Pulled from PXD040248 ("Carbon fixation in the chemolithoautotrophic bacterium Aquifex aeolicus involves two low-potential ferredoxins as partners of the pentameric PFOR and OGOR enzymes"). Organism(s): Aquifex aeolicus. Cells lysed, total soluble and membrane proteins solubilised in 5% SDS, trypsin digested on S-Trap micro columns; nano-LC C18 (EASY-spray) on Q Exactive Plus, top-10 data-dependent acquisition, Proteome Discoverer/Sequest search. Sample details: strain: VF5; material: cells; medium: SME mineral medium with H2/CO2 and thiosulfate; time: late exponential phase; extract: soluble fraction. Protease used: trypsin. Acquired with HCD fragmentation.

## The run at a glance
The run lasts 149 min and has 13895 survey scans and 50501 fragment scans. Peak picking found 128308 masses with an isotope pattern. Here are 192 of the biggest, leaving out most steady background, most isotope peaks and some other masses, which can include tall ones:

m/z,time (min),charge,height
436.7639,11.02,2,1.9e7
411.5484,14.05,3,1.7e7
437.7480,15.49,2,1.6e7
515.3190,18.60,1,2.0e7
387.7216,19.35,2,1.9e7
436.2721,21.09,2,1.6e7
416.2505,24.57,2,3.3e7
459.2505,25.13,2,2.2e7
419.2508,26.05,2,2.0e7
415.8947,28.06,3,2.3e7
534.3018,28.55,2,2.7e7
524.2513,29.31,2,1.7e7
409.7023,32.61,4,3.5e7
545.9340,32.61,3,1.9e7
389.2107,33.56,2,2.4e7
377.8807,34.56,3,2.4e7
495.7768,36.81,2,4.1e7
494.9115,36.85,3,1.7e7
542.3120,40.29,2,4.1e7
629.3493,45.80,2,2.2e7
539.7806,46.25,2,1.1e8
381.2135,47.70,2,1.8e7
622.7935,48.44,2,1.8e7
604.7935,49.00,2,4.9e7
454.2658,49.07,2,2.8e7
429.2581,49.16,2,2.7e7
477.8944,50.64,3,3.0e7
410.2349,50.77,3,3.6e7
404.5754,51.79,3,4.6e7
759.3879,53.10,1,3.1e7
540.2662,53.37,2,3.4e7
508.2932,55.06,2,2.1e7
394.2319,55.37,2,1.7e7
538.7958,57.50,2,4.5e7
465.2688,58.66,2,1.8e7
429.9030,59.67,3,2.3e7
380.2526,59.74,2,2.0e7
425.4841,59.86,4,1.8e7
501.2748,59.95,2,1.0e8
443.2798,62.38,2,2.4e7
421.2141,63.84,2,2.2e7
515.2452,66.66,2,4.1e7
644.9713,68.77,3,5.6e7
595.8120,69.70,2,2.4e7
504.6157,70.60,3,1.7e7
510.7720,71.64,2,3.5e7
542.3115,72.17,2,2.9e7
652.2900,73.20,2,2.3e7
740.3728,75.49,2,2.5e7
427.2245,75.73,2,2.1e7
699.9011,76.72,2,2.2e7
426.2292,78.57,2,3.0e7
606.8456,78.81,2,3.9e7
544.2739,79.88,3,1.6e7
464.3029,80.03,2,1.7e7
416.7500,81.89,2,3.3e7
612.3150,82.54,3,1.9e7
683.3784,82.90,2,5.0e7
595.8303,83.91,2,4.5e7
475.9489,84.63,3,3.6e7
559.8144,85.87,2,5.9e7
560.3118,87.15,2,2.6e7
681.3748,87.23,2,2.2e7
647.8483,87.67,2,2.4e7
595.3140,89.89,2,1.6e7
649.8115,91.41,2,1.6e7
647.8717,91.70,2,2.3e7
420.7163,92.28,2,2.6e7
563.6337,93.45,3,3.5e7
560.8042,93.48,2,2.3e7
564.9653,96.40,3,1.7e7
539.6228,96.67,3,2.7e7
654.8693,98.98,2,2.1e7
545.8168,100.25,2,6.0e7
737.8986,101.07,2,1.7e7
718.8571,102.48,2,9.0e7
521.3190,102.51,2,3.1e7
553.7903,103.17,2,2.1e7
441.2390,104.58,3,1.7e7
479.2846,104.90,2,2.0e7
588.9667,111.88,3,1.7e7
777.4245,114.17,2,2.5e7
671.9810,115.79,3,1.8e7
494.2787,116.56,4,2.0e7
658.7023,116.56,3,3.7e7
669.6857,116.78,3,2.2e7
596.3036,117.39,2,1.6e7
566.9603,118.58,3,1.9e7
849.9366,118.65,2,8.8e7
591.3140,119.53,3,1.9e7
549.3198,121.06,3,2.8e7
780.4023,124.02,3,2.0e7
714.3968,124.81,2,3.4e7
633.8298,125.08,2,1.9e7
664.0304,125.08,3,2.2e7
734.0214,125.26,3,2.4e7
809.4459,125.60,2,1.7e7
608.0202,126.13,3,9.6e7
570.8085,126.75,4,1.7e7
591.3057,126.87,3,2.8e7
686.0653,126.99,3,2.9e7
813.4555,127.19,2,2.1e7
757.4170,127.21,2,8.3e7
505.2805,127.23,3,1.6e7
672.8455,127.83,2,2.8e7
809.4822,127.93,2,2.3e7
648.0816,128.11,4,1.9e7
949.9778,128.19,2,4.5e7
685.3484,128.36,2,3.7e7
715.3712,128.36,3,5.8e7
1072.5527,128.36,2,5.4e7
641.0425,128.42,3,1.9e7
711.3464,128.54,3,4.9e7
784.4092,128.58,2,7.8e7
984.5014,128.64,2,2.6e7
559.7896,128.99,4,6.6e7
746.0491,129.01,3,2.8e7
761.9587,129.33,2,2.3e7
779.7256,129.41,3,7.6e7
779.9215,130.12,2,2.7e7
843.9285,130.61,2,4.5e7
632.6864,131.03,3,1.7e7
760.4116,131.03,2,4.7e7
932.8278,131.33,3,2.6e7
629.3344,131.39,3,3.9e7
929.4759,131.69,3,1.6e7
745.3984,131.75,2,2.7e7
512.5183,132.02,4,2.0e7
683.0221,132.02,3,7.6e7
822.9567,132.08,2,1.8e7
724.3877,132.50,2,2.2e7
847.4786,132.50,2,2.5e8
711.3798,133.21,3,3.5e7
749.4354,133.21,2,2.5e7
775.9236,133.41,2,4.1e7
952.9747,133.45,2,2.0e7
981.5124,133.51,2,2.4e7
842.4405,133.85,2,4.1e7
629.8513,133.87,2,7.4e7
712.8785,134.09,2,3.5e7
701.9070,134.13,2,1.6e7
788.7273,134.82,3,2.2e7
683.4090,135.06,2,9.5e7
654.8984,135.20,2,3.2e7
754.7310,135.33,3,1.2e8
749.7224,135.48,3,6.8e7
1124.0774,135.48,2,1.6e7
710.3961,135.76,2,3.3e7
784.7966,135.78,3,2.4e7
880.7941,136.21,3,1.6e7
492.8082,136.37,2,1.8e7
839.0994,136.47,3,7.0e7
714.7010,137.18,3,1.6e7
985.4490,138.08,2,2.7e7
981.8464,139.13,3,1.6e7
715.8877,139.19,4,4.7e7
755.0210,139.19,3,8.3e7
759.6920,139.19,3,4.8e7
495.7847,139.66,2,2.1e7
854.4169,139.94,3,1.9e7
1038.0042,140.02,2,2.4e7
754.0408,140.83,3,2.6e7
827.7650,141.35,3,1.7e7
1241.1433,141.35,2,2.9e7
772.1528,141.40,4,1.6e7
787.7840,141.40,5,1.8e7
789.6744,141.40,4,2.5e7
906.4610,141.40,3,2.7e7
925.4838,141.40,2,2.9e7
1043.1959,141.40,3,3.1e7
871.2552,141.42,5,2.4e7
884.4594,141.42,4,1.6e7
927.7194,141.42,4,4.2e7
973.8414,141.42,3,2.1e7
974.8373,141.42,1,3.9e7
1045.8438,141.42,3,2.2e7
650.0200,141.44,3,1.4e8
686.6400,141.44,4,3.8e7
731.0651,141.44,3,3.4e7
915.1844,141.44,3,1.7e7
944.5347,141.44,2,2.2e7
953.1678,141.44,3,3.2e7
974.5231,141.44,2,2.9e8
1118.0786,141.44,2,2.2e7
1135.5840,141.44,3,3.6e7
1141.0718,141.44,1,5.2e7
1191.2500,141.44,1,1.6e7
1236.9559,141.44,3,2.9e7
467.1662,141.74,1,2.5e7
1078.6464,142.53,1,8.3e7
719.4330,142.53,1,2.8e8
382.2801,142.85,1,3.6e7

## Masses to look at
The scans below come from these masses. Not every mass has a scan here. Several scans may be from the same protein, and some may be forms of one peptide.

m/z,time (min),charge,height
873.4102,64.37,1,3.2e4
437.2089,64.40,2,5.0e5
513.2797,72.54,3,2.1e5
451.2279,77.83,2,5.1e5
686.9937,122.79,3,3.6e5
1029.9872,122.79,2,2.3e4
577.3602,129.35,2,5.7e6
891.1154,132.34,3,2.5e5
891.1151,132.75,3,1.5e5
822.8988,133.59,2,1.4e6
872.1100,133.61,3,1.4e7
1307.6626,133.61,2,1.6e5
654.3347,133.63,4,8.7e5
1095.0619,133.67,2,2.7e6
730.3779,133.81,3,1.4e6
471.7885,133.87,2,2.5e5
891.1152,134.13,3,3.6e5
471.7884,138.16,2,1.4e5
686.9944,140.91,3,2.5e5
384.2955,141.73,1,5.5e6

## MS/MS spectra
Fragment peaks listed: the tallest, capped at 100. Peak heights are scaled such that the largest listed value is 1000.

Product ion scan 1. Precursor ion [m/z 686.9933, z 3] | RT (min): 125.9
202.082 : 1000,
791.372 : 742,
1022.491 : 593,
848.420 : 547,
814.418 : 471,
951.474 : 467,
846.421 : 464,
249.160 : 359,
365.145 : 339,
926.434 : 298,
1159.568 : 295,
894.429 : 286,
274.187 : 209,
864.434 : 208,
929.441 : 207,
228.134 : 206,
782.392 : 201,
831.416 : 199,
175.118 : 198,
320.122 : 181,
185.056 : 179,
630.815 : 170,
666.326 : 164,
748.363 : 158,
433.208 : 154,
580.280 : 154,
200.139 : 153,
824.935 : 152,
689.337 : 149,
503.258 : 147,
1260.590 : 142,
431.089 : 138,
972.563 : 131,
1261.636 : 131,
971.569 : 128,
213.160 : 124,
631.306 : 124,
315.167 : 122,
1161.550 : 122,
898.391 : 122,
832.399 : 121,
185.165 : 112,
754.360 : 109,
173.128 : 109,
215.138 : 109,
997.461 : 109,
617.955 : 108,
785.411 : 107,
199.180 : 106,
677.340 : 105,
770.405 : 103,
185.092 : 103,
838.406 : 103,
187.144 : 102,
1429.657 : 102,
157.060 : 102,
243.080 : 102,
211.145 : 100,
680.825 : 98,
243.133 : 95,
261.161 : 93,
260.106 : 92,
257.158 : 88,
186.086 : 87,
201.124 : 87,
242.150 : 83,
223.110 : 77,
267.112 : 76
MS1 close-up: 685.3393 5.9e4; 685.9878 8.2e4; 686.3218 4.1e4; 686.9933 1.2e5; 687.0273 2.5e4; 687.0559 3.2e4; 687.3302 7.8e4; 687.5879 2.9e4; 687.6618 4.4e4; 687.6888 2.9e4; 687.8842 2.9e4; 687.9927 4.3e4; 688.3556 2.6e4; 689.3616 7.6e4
Best candidate: SNYISYATHASWQFEVR [firm]
What each peak is: 173.128 internal-IS-CO; 175.118 y1; 185.056 b2-NH3; 201.124 internal-IS; 202.082 b2; 257.158 y2-NH3; 274.187 y2; 365.145 b3; 580.280 y9 2+; 630.815 y10 2+; 666.326 y11 2+; 791.372 y13 2+; 846.421 y6-H2O; 864.434 y6; 929.441 y15 2+; 951.474 y7; 1022.491 y8; 1159.568 y9; 1260.590 y10

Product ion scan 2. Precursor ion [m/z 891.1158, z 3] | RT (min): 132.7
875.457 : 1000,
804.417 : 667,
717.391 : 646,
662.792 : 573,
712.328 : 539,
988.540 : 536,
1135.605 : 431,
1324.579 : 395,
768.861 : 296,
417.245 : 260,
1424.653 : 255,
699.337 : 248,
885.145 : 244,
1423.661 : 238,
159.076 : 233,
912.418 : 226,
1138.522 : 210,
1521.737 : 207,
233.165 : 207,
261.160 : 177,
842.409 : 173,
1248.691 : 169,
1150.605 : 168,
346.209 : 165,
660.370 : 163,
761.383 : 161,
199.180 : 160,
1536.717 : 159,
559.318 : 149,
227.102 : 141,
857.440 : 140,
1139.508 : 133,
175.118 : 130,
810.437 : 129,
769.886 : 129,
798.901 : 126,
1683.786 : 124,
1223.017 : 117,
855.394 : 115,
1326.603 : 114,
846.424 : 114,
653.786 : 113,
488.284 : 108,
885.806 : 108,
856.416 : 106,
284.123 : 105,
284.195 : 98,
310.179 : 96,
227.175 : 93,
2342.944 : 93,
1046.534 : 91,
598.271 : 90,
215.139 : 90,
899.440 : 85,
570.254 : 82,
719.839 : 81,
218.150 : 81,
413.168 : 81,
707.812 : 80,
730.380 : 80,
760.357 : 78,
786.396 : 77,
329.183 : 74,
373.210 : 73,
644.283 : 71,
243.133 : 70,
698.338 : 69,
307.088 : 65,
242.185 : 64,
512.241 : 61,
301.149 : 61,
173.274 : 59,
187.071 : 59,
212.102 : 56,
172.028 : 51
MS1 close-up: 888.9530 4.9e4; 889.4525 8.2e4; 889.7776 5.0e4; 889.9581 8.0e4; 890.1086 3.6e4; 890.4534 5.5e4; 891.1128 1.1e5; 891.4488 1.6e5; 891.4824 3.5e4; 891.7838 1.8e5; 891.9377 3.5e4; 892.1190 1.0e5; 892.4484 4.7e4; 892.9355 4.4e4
Best candidate: GLVEHFGD[Carbamidomethyl]PEGEVLFIASGTAAAQAK [speculative]; else GLVEH[Carbamidomethyl]FGDPEGEVLFIASGTAAAQAK [speculative]; else GLVE[Carbamidomethyl]HFGDPEGEVLFIASGTAAAQAK [speculative]
Positional isomers that this scan does not fully resolve.
What each peak is for the leading candidate: 159.076 internal-AS; 187.071 internal-EG; 218.150 y2; 227.102 internal-PE; 233.165 internal-LF-CO; 242.185 a3; 261.160 internal-LF; 284.123 internal-PEG; 301.149 internal-GTAA; 329.183 y3-NH3; 346.209 y3; 413.168 internal-PEGE; 417.245 y4; 488.284 y5; 559.318 y6; 598.271 b11 2+; 653.786 b12-H2O 2+; 660.370 y7; 662.792 b12 2+; 712.328 b13 2+; 717.391 y8; 730.380 y15-NH3 2+; 768.861 b14 2+; 786.396 y9-H2O; 804.417 y9; 842.409 b15 2+; 857.440 y10-H2O; 875.457 y10; 912.418 b8; 988.540 y11; 1135.605 y12; 1138.522 b10; 1248.691 y13; 1324.579 b12; 1423.661 b13; 1424.653 b13 M+1; 1536.717 b14; 1683.786 b15

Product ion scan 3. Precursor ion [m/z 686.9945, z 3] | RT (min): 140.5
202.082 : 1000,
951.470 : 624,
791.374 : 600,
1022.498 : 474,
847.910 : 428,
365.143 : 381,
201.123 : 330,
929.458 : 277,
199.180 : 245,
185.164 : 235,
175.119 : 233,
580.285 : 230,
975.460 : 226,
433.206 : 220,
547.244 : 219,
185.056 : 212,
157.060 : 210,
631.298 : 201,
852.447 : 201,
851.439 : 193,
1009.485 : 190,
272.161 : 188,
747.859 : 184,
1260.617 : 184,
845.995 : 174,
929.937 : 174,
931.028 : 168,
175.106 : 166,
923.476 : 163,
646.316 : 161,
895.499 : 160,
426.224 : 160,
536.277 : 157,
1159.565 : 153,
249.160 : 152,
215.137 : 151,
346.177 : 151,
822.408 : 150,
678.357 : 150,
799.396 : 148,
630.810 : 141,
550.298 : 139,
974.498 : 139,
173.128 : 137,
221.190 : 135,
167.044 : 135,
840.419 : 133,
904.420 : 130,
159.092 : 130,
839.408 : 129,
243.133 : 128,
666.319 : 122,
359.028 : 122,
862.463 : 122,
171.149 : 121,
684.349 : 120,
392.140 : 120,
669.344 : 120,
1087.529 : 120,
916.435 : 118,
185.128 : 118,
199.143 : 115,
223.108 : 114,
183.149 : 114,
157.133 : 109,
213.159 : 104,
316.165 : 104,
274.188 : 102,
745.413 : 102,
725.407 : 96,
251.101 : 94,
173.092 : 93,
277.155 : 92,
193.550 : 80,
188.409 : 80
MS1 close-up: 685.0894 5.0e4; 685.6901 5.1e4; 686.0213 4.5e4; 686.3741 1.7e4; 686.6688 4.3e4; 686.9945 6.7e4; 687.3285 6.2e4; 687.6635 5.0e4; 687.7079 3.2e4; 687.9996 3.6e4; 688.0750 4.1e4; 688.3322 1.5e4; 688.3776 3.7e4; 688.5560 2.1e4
The same precursor as scan 1, but 15 min later. The peaks in common include that scan's y8, y9, y9 2+, y10, y10 2+, y11 2+, y13 2+ and y15 2+.
Best candidate: SNYISYATHASWQFEVR [firm]
What each peak is: 159.092 imm W; 173.092 internal-AT; 173.128 internal-IS-CO; 175.119 y1; 185.056 b2-NH3; 201.123 internal-IS; 202.082 b2; 223.108 internal-SY-CO; 249.160 internal-YI-CO; 251.101 internal-SY; 274.188 y2; 277.155 internal-YI; 365.143 b3; 547.244 b5-H2O; 550.298 y4; 580.285 y9 2+; 630.810 y10 2+; 666.319 y11 2+; 678.357 y5; 747.859 y12 2+; 791.374 y13 2+; 839.408 y14-NH3 2+; 847.910 y14 2+; 929.458 y15 2+; 951.470 y7; 1022.498 y8; 1159.565 y9; 1260.617 y10

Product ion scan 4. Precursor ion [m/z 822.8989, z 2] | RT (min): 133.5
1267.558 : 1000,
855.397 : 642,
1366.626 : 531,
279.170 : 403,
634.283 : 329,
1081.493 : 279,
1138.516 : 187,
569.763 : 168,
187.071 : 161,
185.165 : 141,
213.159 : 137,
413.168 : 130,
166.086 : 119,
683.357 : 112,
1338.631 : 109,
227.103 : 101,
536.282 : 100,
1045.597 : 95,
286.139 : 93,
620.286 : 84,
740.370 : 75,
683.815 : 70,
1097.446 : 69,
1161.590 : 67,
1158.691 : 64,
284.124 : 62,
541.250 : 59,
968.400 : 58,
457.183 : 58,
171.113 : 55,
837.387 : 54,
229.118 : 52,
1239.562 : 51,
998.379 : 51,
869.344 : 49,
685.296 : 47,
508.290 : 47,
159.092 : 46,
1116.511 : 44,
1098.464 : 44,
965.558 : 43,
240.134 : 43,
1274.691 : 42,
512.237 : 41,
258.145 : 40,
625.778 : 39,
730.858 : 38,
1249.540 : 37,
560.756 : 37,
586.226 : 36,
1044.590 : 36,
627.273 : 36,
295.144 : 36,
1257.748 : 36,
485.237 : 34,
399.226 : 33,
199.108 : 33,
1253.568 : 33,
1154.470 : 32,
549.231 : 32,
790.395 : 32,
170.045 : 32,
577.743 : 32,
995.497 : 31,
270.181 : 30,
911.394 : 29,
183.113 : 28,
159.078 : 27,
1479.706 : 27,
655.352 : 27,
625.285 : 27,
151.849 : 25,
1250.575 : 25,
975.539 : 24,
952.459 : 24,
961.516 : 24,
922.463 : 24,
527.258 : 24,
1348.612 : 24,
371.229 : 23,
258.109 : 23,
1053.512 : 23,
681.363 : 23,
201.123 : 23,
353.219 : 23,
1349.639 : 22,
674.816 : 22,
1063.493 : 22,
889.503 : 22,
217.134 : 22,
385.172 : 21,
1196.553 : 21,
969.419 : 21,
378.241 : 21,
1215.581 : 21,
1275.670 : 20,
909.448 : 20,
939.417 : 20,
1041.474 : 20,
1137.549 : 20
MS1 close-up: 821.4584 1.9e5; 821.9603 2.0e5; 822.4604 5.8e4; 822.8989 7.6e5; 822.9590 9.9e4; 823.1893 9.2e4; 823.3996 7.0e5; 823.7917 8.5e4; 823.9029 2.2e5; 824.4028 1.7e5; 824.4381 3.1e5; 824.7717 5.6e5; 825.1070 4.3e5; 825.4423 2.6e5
Best candidate: GLVEHFGDPEGEVLF [firm]
What each peak is: 159.078 internal-EG-CO; 166.086 y1; 171.113 b2; 185.165 internal-LV-CO; 187.071 internal-EG; 199.108 internal-PE-CO; 201.123 internal-VE-CO; 213.159 internal-LV; 227.103 internal-PE; 229.118 internal-VE; 270.181 b3; 279.170 y2; 284.124 internal-PEG; 286.139 internal-GEV; 371.229 a4; 378.241 y3; 399.226 b4; 413.168 internal-PEGE; 457.183 internal-HFGD; 508.290 a5; 512.237 internal-PEGEV; 536.282 b5; 541.250 b10 2+; 560.756 b11-H2O 2+; 569.763 b11 2+; 625.285 b12-H2O 2+; 634.283 b12 2+; 655.352 a6; 674.816 b13-H2O 2+; 683.357 b6; 683.815 b13 2+; 740.370 b7; 790.395 y7; 837.387 b8-H2O; 855.397 b8; 952.459 b9; 1063.493 b10-H2O; 1081.493 b10; 1138.516 b11; 1239.562 a12; 1249.540 b12-H2O; 1267.558 b12; 1338.631 a13; 1348.612 b13-H2O; 1366.626 b13; 1479.706 b14

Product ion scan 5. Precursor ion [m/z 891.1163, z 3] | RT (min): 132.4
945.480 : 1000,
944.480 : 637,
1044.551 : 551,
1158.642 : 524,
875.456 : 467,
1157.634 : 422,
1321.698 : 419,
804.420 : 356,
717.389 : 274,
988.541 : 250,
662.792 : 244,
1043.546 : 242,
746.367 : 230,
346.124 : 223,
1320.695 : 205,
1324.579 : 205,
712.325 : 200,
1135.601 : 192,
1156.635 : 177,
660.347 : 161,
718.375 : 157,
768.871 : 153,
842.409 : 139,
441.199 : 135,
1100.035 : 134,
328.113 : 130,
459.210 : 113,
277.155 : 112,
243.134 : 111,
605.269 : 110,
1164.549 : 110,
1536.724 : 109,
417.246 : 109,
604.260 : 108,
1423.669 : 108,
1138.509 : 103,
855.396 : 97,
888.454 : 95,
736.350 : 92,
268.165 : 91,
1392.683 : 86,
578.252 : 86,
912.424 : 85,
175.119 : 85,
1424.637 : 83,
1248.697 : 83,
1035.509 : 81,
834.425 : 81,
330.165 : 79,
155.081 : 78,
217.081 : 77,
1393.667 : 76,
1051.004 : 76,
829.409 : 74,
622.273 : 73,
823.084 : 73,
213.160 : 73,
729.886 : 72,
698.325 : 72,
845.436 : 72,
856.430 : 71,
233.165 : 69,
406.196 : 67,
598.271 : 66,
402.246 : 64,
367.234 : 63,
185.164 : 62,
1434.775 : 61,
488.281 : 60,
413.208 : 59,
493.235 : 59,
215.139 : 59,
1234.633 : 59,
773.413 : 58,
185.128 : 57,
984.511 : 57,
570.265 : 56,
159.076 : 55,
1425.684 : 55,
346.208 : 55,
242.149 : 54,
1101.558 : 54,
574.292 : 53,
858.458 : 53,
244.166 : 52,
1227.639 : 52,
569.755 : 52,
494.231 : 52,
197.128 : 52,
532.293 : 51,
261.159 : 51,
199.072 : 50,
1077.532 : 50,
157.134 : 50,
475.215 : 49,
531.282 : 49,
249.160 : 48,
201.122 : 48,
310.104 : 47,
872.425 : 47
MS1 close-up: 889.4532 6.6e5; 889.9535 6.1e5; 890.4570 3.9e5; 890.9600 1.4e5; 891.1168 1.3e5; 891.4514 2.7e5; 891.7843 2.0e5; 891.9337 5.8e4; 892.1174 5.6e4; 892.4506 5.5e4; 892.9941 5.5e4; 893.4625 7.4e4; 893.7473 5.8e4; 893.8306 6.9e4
Best candidate: GLVEHFGDPE[Carbamidomethyl]GEVLFIASGTAAAQAK [speculative]; else GLVEHFGD[Carbamidomethyl]PEGEVLFIASGTAAAQAK [speculative]; else GLVEH[Carbamidomethyl]FGDPEGEVLFIASGTAAAQAK [speculative]; else GLVE[Carbamidomethyl]HFGDPEGEVLFIASGTAAAQAK [speculative]
Positional isomers that this scan does not fully resolve.
What each peak is for the leading candidate: 201.122 y2-NH3; 346.208 y3; 417.246 y4; 488.281 y5; 569.755 b10 2+; 598.271 b11 2+; 662.792 b12 2+; 712.325 b13 2+; 717.389 y8; 768.871 b14 2+; 804.420 y9; 842.409 b15 2+; 855.396 b8; 875.456 y10; 988.541 y11; 1135.601 y12; 1138.509 b10; 1248.697 y13; 1324.579 b12; 1536.724 b14

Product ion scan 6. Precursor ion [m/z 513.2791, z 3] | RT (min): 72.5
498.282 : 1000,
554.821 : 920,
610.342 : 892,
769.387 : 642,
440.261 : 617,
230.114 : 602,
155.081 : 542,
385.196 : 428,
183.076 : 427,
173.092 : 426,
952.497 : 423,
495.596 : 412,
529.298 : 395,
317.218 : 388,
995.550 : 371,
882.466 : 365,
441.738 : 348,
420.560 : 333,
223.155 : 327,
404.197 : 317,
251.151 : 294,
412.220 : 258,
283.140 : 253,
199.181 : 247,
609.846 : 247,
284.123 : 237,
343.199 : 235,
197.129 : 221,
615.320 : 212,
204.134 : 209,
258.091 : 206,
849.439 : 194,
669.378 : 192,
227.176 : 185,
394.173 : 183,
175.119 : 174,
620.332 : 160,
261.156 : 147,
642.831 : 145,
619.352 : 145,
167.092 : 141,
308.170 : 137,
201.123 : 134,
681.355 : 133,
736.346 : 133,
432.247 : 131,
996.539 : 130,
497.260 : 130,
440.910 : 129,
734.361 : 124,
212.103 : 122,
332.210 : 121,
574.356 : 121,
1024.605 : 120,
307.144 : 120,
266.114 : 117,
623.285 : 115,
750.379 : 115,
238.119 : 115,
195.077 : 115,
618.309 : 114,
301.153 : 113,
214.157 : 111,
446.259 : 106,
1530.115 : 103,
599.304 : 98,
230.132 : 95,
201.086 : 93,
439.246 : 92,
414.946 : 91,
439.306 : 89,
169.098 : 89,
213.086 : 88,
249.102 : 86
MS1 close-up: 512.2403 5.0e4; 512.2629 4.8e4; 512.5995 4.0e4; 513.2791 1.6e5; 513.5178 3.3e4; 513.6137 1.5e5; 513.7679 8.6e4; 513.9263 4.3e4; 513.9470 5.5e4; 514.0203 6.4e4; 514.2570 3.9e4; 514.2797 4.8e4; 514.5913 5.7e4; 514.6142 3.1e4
Best candidate: EATQILIH[Carbamidomethyl]EEGIK [tentative]; else EATQILIHE[Carbamidomethyl]EGIK [speculative]
Positional isomers that this scan does not fully resolve.
What each peak is for the leading candidate: 173.092 a2; 183.076 b2-H2O; 201.086 b2; 283.140 internal-ATQ-H2O; 284.123 b3-H2O; 301.153 internal-ATQ; 317.218 y3; 343.199 internal-TQI; 385.196 y6 2+; 441.738 y7 2+; 446.259 y4; 498.282 y8 2+; 554.821 y9 2+; 609.846 y10-H2O 2+; 610.342 y10-NH3 2+; 669.378 y11 2+; 769.387 y6; 882.466 y7; 995.550 y8

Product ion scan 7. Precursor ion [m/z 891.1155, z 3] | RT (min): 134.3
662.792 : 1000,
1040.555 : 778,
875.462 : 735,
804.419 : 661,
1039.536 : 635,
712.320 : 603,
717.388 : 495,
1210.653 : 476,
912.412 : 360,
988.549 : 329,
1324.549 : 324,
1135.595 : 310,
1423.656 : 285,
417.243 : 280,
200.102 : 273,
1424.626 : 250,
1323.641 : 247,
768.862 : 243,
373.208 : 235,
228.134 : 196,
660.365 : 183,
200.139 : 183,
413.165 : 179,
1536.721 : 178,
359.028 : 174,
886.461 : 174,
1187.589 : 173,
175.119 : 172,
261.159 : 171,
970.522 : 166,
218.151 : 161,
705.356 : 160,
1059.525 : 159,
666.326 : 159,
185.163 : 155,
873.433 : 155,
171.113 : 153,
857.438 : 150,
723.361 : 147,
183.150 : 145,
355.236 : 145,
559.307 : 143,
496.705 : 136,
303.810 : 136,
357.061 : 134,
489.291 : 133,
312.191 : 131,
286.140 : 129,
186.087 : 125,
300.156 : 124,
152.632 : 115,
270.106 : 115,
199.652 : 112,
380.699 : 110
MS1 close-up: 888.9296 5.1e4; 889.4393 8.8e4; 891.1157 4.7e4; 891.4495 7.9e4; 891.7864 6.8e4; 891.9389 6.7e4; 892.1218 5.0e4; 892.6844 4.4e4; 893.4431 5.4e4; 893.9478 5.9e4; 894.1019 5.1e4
Best candidate: GLVEHFGD[Carbamidomethyl]PEGEVLFIASGTAAAQAK [speculative]; else GLVEH[Carbamidomethyl]FGDPEGEVLFIASGTAAAQAK [speculative]; else GLVE[Carbamidomethyl]HFGDPEGEVLFIASGTAAAQAK [speculative]
Positional isomers that this scan does not fully resolve.
What each peak is for the leading candidate: 171.113 b2; 200.102 internal-AQ; 200.139 y2-H2O; 218.151 y2; 261.159 internal-LF; 270.106 internal-D[Carbamidomethyl]P; 286.140 internal-GEV; 413.165 internal-PEGE; 417.243 y4; 559.307 y12-H2O 2+; 660.365 y7; 662.792 b12 2+; 712.320 b13 2+; 717.388 y8; 768.862 b14 2+; 804.419 y9; 857.438 y10-H2O; 875.462 y10; 912.412 b8; 970.522 y11-H2O; 988.549 y11; 1059.525 y21-H2O 2+; 1135.595 y12; 1423.656 b13; 1536.721 b14

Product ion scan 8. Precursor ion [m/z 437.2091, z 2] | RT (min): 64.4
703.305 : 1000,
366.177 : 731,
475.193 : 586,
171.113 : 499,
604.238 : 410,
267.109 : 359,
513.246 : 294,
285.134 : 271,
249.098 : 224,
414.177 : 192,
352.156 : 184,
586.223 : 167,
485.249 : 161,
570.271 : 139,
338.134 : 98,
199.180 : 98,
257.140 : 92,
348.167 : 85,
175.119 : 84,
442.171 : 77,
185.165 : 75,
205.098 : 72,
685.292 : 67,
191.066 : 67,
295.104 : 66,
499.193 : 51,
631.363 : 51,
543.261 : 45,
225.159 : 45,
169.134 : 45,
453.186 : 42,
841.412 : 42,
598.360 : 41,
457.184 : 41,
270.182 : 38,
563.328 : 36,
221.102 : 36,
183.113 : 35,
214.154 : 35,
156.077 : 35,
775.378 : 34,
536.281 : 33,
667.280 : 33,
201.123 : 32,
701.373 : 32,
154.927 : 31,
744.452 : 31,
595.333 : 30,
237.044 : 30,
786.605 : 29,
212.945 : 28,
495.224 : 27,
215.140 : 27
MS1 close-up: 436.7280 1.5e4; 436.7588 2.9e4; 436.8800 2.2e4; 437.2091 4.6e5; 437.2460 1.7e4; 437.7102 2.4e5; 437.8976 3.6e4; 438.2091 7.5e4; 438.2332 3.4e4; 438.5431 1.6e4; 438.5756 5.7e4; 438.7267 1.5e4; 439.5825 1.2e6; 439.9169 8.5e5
Compared with scan 4, the neutral mass is about 771.38 Da lighter. Recurring here: that scan's b2, b3 and b5.
Best candidate: GLVEHFGD [firm]
What each peak is: 171.113 b2; 191.066 y2; 205.098 internal-FG; 249.098 internal-EH-H2O; 257.140 internal-HF-CO; 267.109 internal-EH; 270.182 b3; 285.134 internal-HF; 338.134 y3; 348.167 internal-VEH-H2O; 352.156 y6 2+; 366.177 internal-VEH; 414.177 internal-EHF; 457.184 y4-H2O; 475.193 y4; 513.246 internal-VEHF; 536.281 b5; 586.223 y5-H2O; 604.238 y5; 685.292 y6-H2O; 703.305 y6

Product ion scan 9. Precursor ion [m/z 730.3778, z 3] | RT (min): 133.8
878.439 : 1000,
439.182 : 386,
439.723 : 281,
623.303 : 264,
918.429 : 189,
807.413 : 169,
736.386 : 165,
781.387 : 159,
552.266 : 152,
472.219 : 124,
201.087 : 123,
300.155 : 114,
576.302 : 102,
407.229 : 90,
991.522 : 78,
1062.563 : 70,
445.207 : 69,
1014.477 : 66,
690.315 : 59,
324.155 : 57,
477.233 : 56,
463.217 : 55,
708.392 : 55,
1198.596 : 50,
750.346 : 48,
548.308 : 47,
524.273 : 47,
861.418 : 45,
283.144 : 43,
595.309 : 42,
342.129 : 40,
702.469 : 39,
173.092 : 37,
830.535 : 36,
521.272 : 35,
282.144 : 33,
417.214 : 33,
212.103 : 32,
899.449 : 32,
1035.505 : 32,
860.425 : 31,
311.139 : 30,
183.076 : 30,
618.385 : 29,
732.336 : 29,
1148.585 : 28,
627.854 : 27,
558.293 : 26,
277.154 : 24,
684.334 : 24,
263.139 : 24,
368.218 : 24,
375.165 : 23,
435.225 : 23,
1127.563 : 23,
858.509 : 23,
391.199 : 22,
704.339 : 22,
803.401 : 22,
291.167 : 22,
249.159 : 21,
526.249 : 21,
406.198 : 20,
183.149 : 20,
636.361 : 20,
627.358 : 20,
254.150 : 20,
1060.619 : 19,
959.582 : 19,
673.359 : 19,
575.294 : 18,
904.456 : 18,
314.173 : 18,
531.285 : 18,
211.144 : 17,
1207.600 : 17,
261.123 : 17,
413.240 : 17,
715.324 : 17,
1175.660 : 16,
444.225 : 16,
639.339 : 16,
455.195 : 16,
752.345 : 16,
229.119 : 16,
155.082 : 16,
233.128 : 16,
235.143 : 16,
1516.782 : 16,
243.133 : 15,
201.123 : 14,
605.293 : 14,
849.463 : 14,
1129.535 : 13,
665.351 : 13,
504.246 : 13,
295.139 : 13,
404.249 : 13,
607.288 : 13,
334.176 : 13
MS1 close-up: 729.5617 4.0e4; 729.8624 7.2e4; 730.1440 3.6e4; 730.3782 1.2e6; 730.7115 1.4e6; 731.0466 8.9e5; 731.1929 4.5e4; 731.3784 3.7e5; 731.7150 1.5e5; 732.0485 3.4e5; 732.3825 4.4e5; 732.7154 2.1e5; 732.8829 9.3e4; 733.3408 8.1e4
Best candidate: EAVYLPPEDIALPPYNPYK [firm]
What each peak is: 173.092 a2; 183.076 b2-H2O; 183.149 internal-LP-CO; 201.087 b2; 201.123 internal-DI-CO; 211.144 internal-LP; 212.103 internal-NP; 229.119 internal-DI; 233.128 internal-PY-CO; 235.143 internal-VY-CO; 249.159 internal-YL-CO; 261.123 internal-PY; 263.139 internal-VY; 277.154 internal-YL; 282.144 b3-H2O; 300.155 b3; 324.155 internal-PPE; 334.176 internal-AVY; 342.129 internal-PED; 375.165 internal-PYN; 391.199 y6 2+; 407.229 y3; 413.240 internal-DIAL; 435.225 a4; 439.182 internal-PPED; 439.723 y7 2+; 445.207 b4-H2O; 463.217 b4; 472.219 internal-PPYN; 504.246 y4-NH3; 521.272 y4; 526.249 internal-PEDIA; 548.308 a5; 552.266 internal-PPEDI; 558.293 b5-H2O; 576.302 b5; 623.303 internal-PPEDIA; 639.339 internal-PEDIAL; 673.359 b6; 684.334 y5; 732.336 internal-PPYNPY; 781.387 y6; 807.413 y14 2+; 861.418 y7-NH3; 878.439 y7; 899.449 b8; 991.522 y8; 1014.477 b9; 1062.563 y9; 1127.563 b10; 1198.596 b11

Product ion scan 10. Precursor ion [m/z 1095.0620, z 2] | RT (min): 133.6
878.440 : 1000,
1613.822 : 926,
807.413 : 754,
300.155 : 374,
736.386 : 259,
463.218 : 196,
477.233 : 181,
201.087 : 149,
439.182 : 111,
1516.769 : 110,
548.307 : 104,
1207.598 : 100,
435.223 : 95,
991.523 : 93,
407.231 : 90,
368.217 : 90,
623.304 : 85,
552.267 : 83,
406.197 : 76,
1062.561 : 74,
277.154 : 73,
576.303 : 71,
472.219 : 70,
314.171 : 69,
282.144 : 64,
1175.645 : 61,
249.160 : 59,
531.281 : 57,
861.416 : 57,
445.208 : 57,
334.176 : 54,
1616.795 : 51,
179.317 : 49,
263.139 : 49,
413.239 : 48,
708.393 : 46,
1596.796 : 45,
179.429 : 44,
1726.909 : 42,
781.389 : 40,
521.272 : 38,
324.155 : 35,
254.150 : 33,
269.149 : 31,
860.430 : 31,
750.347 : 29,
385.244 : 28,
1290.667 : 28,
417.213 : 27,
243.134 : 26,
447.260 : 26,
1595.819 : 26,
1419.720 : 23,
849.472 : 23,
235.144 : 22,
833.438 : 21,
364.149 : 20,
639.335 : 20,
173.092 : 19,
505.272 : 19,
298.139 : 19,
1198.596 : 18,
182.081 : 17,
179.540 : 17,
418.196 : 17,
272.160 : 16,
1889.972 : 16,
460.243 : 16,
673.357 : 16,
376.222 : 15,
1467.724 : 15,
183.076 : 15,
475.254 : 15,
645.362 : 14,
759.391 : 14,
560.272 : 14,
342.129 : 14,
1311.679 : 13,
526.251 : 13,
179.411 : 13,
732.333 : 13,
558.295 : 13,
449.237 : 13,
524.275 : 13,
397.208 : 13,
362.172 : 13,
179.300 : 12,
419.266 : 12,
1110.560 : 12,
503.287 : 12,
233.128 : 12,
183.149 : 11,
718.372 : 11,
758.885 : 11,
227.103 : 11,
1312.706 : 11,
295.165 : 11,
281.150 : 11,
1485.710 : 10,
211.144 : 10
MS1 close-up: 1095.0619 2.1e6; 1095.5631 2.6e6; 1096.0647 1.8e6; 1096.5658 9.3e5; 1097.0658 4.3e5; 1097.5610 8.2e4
The same neutral mass as scan 9, in a different charge state and at about the same time. The peaks in common include scan 9's b11, y3, y4, y6, y7, y8, y9 and y14 2+.
Best candidate: EAVYLPPEDIALPPYNPYK [firm]
What each peak is: 173.092 a2; 183.076 b2-H2O; 183.149 internal-LP-CO; 201.087 b2; 211.144 internal-LP; 227.103 internal-PE; 235.144 internal-VY-CO; 249.160 internal-YL-CO; 263.139 internal-VY; 272.160 a3; 277.154 internal-YL; 282.144 b3-H2O; 300.155 b3; 324.155 internal-PPE; 334.176 internal-AVY; 342.129 internal-PED; 376.222 internal-VYL; 407.231 y3; 413.239 internal-DIAL; 435.223 a4; 439.182 internal-PPED; 445.208 b4-H2O; 447.260 internal-AVYL; 463.218 b4; 472.219 internal-PPYN; 521.272 y4; 526.251 internal-PEDIA; 548.307 a5; 552.267 internal-PPEDI; 558.295 b5-H2O; 576.303 b5; 623.304 internal-PPEDIA; 639.335 internal-PEDIAL; 645.362 a6; 673.357 b6; 732.333 internal-PPYNPY; 758.885 y13 2+; 759.391 y13 2+ M+1; 781.389 y6; 807.413 y14 2+; 861.416 y7-NH3; 878.440 y7; 991.523 y8; 1062.561 y9; 1175.645 y10; 1198.596 b11; 1290.667 y11; 1311.679 b12; 1419.720 y12; 1516.769 y13; 1595.819 y14-H2O; 1596.796 y14-NH3; 1613.822 y14; 1726.909 y15; 1889.972 y16

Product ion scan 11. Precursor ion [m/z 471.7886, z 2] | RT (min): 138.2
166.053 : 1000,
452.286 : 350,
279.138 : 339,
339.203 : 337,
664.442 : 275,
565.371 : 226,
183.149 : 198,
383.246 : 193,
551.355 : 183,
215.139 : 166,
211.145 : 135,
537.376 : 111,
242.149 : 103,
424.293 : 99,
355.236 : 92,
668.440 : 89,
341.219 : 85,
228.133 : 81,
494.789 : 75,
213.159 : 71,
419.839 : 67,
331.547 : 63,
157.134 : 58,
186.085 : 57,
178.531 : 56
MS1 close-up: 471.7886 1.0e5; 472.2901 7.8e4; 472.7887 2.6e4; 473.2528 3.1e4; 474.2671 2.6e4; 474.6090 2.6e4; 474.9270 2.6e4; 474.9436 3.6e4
Best candidate: LPIQLVLM[Oxidation] [firm]
What each peak is: 166.053 y1; 183.149 a2; 211.145 b2; 213.159 internal-LV; 215.139 y2-CH4SO; 242.149 internal-IQ; 279.138 y2; 339.203 internal-PIQ; 341.219 internal-QLV; 355.236 internal-IQL; 424.293 a4; 452.286 b4; 537.376 a5; 551.355 internal-PIQLV; 565.371 b5; 664.442 b6

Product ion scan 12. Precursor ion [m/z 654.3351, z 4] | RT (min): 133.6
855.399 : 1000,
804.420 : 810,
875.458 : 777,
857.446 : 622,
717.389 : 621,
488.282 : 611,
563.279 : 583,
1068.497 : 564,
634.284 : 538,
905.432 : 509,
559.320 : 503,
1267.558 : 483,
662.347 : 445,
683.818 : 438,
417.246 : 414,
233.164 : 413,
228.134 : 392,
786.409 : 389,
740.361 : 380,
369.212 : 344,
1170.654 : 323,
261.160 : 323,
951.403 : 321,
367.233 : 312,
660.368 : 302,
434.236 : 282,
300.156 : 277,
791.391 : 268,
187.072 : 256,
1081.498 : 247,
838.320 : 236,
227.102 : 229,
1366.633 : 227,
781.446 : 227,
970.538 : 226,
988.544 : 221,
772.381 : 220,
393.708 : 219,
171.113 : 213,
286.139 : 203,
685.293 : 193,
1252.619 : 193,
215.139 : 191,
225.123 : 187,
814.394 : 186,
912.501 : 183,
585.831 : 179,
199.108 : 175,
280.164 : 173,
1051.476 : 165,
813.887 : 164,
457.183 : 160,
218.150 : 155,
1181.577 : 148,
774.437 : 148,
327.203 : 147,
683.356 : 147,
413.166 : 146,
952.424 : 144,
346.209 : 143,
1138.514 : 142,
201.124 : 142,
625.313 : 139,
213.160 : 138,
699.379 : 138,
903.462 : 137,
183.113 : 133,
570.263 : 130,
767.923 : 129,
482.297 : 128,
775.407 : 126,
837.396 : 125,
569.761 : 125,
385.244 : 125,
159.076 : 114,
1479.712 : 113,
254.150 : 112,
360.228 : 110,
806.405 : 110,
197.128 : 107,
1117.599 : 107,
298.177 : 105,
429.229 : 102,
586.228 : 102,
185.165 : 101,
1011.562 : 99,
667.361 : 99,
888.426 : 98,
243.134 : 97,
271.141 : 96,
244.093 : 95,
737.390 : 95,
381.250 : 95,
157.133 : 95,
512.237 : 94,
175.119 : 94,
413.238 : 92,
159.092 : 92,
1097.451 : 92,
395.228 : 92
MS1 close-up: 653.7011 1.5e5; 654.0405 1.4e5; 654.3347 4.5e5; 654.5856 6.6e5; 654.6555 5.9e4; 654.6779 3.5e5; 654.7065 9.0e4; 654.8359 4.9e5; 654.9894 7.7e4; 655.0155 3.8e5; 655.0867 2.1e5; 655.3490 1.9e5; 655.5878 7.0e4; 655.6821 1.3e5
Relative to scan 4, this peptide measures about 969.53 Da heavier. The peaks in common include that scan's b10, b11, b11 2+, b12, b12 2+, b13, b13 2+ and b14.
Best candidate: GLVEHFGDPEGEVLFIASGTAAAQAK [firm]
What each peak is: 159.076 internal-AS; 171.113 b2; 185.165 internal-LV-CO; 187.072 internal-EG; 199.108 internal-PE-CO; 201.124 y2-NH3; 213.160 internal-LV; 218.150 y2; 227.102 internal-PE; 233.164 internal-LF-CO; 261.160 internal-LF; 271.141 internal-AAQ; 280.164 y6 2+; 286.139 internal-GEV; 346.209 y3; 360.228 internal-VLF; 393.708 y9-H2O 2+; 413.166 internal-PEGE; 417.246 y4; 429.229 y10-H2O 2+; 457.183 internal-HFGD; 488.282 y5; 512.237 internal-PEGEV; 559.320 y6; 569.761 b11 2+; 570.263 b11 2+ M+1; 634.284 b12 2+; 660.368 y7; 683.356 b6; 683.818 b13 2+; 699.379 y8-H2O; 717.389 y8; 786.409 y9-H2O; 804.420 y9; 813.887 b15 2+; 814.394 b15 2+ M+1; 837.396 b8-H2O; 855.399 b8; 857.446 y10-H2O; 875.458 y10; 970.538 y11-H2O; 988.544 y11; 1081.498 b10; 1117.599 y12-H2O; 1138.514 b11; 1267.558 b12; 1366.633 b13; 1479.712 b14
Probably co-isolated: ELGIPTVAIYNEVESTAR [z=3] - 175.119 y1; 243.134 b2; 300.156 b3; 413.238 b4; 434.236 y4; 563.279 y5; 662.347 y6; 781.446 b8; 791.391 y7; 905.432 y8; 1068.497 y9; 1181.577 y10; 1252.619 y11

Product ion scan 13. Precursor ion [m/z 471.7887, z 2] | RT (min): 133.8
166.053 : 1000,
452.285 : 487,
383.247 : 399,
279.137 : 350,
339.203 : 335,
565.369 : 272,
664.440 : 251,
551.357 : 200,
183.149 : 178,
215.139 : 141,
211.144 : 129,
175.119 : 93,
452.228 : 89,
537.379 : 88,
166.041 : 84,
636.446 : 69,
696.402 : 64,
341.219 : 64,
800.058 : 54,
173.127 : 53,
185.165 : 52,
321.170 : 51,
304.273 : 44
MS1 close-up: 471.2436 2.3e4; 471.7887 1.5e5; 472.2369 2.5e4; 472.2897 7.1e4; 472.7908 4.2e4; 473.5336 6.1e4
Same precursor as scan 11, but 4 min earlier. Recurring here: scan 11's b2, b4, b5, b6, y1 and y2.
Best candidate: LPIQLVLM[Oxidation] [firm]
What each peak is: 166.053 y1; 183.149 a2; 211.144 b2; 215.139 y2-CH4SO; 279.137 y2; 339.203 internal-PIQ; 341.219 internal-QLV; 452.285 b4; 537.379 a5; 551.357 internal-PIQLV; 565.369 b5; 636.446 a6; 664.440 b6

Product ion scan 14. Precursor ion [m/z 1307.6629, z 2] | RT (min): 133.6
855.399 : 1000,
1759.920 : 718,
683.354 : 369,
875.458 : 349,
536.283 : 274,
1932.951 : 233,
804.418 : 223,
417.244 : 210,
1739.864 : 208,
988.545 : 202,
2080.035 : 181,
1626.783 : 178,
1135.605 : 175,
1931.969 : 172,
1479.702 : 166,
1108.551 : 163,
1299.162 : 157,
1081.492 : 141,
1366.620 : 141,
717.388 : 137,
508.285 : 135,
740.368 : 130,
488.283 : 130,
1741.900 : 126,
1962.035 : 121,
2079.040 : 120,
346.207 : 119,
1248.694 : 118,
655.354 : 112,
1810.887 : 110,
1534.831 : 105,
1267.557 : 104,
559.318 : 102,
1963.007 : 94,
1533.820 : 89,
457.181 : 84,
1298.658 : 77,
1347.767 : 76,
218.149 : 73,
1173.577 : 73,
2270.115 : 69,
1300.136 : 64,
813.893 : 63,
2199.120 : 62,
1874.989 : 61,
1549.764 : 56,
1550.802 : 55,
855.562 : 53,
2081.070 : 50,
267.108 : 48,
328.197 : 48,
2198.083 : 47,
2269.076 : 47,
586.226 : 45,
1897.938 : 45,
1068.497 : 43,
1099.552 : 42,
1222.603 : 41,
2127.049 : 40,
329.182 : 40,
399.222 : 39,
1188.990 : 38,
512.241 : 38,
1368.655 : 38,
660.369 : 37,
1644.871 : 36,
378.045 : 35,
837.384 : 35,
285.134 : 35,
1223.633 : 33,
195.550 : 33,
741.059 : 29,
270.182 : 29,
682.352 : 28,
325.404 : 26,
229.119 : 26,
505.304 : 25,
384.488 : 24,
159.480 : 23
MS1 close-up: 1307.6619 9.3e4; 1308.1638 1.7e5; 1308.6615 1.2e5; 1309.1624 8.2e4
Same neutral mass as scan 12, in a different charge state and at about the same time. Shared peaks include that scan's y4, y5, y6, y7, y8, y9, y10 and y11.
Best candidate: GLVEHFGDPEGEVLFIASGTAAAQAK [firm]
What each peak is: 218.149 y2; 229.119 internal-VE; 267.108 internal-EH; 270.182 b3; 285.134 internal-HF; 328.197 y3-H2O; 329.182 y3-NH3; 346.207 y3; 399.222 b4; 417.244 y4; 457.181 internal-HFGD; 488.283 y5; 508.285 a5; 536.283 b5; 559.318 y6; 655.354 a6; 660.369 y7; 683.354 b6; 717.388 y8; 740.368 b7; 804.418 y9; 813.893 b15 2+; 837.384 b8-H2O; 855.399 b8; 875.458 y10; 988.545 y11; 1081.492 b10; 1099.552 b22 2+; 1108.551 y22 2+; 1135.605 y12; 1222.603 y24 2+; 1248.694 y13; 1267.557 b12; 1298.658 prec-H2O 2+; 1299.162 prec-NH3 2+; 1347.767 y14; 1366.620 b13; 1479.702 b14; 1533.820 y16; 1534.831 y16 M+1; 1626.783 b15; 1644.871 y17-H2O; 1739.864 b16; 1741.900 y18-H2O; 1759.920 y18; 1810.887 b17; 1897.938 b18; 1931.969 y20; 2079.040 y21; 2080.035 y21 M+1; 2127.049 b21; 2198.083 b22; 2269.076 b23

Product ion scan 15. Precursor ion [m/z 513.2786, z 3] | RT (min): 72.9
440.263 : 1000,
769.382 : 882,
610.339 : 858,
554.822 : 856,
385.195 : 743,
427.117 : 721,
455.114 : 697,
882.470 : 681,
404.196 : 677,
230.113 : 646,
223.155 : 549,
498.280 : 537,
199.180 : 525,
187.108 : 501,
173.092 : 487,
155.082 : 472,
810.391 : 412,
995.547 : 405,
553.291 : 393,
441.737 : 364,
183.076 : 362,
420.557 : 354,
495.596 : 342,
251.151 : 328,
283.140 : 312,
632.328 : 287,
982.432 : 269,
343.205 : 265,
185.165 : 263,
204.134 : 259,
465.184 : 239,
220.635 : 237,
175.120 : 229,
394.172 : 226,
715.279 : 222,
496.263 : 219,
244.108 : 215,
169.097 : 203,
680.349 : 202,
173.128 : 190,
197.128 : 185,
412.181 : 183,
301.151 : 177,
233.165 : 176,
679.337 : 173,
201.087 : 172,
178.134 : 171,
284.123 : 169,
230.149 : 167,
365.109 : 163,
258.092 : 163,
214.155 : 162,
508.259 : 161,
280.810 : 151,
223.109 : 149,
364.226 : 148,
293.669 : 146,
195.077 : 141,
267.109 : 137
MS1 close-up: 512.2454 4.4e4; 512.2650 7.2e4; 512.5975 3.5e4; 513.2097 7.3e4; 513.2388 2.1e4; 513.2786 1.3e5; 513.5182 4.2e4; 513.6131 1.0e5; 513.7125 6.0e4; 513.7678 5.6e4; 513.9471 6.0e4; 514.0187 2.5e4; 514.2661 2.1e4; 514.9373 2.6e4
Best candidate: EATQILIHEEGIK[Carbamidomethyl] [speculative]; else EATQILIHE[Carbamidomethyl]EGIK [speculative]; else EATQILIHEE[Carbamidomethyl]GIK [speculative]
Positional isomers that this scan does not fully resolve.
What each peak is for the leading candidate: 173.092 a2; 183.076 b2-H2O; 187.108 y1-NH3; 201.087 b2; 204.134 y1; 283.140 internal-ATQ-H2O; 284.123 b3-H2O; 301.151 internal-ATQ; 385.195 y6 2+; 412.181 b4-H2O; 441.737 y7 2+; 498.280 y8 2+; 554.822 y9 2+; 610.339 y10-NH3 2+; 632.328 y5; 769.382 y6; 882.470 y7; 995.547 y8

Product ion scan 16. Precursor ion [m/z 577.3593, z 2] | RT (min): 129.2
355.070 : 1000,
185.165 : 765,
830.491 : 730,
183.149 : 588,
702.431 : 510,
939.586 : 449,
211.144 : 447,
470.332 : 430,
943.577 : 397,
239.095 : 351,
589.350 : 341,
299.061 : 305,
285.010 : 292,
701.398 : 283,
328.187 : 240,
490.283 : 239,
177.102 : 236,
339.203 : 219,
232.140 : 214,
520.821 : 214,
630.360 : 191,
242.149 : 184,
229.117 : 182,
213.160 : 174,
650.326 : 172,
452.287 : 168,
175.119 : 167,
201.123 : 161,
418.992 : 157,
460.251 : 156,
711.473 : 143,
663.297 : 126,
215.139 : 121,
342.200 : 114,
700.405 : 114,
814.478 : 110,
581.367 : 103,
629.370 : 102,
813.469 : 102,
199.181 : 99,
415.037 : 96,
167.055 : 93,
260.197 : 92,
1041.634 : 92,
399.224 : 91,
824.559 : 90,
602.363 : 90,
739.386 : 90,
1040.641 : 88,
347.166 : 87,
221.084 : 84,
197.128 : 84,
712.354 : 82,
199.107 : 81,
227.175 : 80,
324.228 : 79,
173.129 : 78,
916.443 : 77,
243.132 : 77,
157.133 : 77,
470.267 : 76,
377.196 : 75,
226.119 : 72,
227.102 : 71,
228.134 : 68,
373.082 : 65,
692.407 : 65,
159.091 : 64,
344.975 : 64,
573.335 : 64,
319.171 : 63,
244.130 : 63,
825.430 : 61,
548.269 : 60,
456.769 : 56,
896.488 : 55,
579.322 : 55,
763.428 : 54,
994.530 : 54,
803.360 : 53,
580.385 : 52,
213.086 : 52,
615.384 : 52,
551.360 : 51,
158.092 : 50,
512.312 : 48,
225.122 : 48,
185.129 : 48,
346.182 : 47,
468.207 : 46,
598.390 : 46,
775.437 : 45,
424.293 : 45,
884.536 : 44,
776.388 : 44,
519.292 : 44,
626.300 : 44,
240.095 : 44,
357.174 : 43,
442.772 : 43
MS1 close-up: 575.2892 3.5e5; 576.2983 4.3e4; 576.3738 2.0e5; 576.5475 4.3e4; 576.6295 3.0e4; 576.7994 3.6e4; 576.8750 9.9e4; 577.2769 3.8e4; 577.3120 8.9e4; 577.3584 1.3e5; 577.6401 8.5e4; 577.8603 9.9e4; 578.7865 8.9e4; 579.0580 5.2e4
Compared with scan 13, this peptide measures about 211.14 Da heavier. Recurring here: that scan's b2 and b4. Moved by the same mass: scan 13's y1 to 377.196 (y3 here), y2 to 490.283 (y4 here).
Best candidate: LPIQLVLMAR [firm]
What each peak is: 158.092 y1-NH3; 175.119 y1; 183.149 a2; 211.144 b2; 324.228 b3; 339.203 internal-PIQ; 377.196 y3; 424.293 a4; 452.287 b4; 490.283 y4; 520.821 y9 2+; 589.350 y5; 702.431 y6; 813.469 y7-NH3; 830.491 y7; 943.577 y8
Probably co-isolated: VIDLLQPIIK [z=2] - 213.160 b2; 260.197 y2; 328.187 b3; 470.332 y4; 598.390 y5; 711.473 y6; 824.559 y7; 939.586 y8

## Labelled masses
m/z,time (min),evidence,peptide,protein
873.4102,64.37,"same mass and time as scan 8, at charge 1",GLVEHFGD,forA1
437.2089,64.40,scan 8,GLVEHFGD,forA1
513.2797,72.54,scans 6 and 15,EATQILIH[Carbamidomethyl]EEGIK (only a guess),"forA1, if the peptide is right"
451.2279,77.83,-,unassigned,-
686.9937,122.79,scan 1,SNYISYATHASWQFEVR,forA1
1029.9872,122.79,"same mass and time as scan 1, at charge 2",SNYISYATHASWQFEVR,forA1
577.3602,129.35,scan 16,LPIQLVLMAR,forA1
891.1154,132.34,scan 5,GLVEHFGDPE[Carbamidomethyl]GEVLFIASGTAAAQAK (only a guess),"forA1, if the peptide is right"
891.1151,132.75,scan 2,GLVEHFGD[Carbamidomethyl]PEGEVLFIASGTAAAQAK (only a guess),"forA1, if the peptide is right"
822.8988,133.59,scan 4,GLVEHFGDPEGEVLF,forA1
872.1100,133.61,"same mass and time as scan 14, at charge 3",GLVEHFGDPEGEVLFIASGTAAAQAK,forA1
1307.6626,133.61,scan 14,GLVEHFGDPEGEVLFIASGTAAAQAK,forA1
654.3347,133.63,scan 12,GLVEHFGDPEGEVLFIASGTAAAQAK,forA1
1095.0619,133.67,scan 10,EAVYLPPEDIALPPYNPYK,forA1
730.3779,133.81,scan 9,EAVYLPPEDIALPPYNPYK,forA1
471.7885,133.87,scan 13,LPIQLVLM[Oxidation],forA1
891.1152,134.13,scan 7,GLVEHFGD[Carbamidomethyl]PEGEVLFIASGTAAAQAK (only a guess),"forA1, if the peptide is right"
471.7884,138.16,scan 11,LPIQLVLM[Oxidation],forA1
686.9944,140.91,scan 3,SNYISYATHASWQFEVR,forA1
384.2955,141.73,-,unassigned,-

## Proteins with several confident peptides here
- Scans 1, 3, 4, 8, 9, 10, 11, 12, 13, 14 and 16: 7 peptides of Ferredoxin oxidoreductase alpha subunit (forA1, O67254). These scans cover residues 128-137, 205-223, 247-263 and 279-304 of its 404 residues. Scans 2, 5, 6, 7 and 15 may belong here too.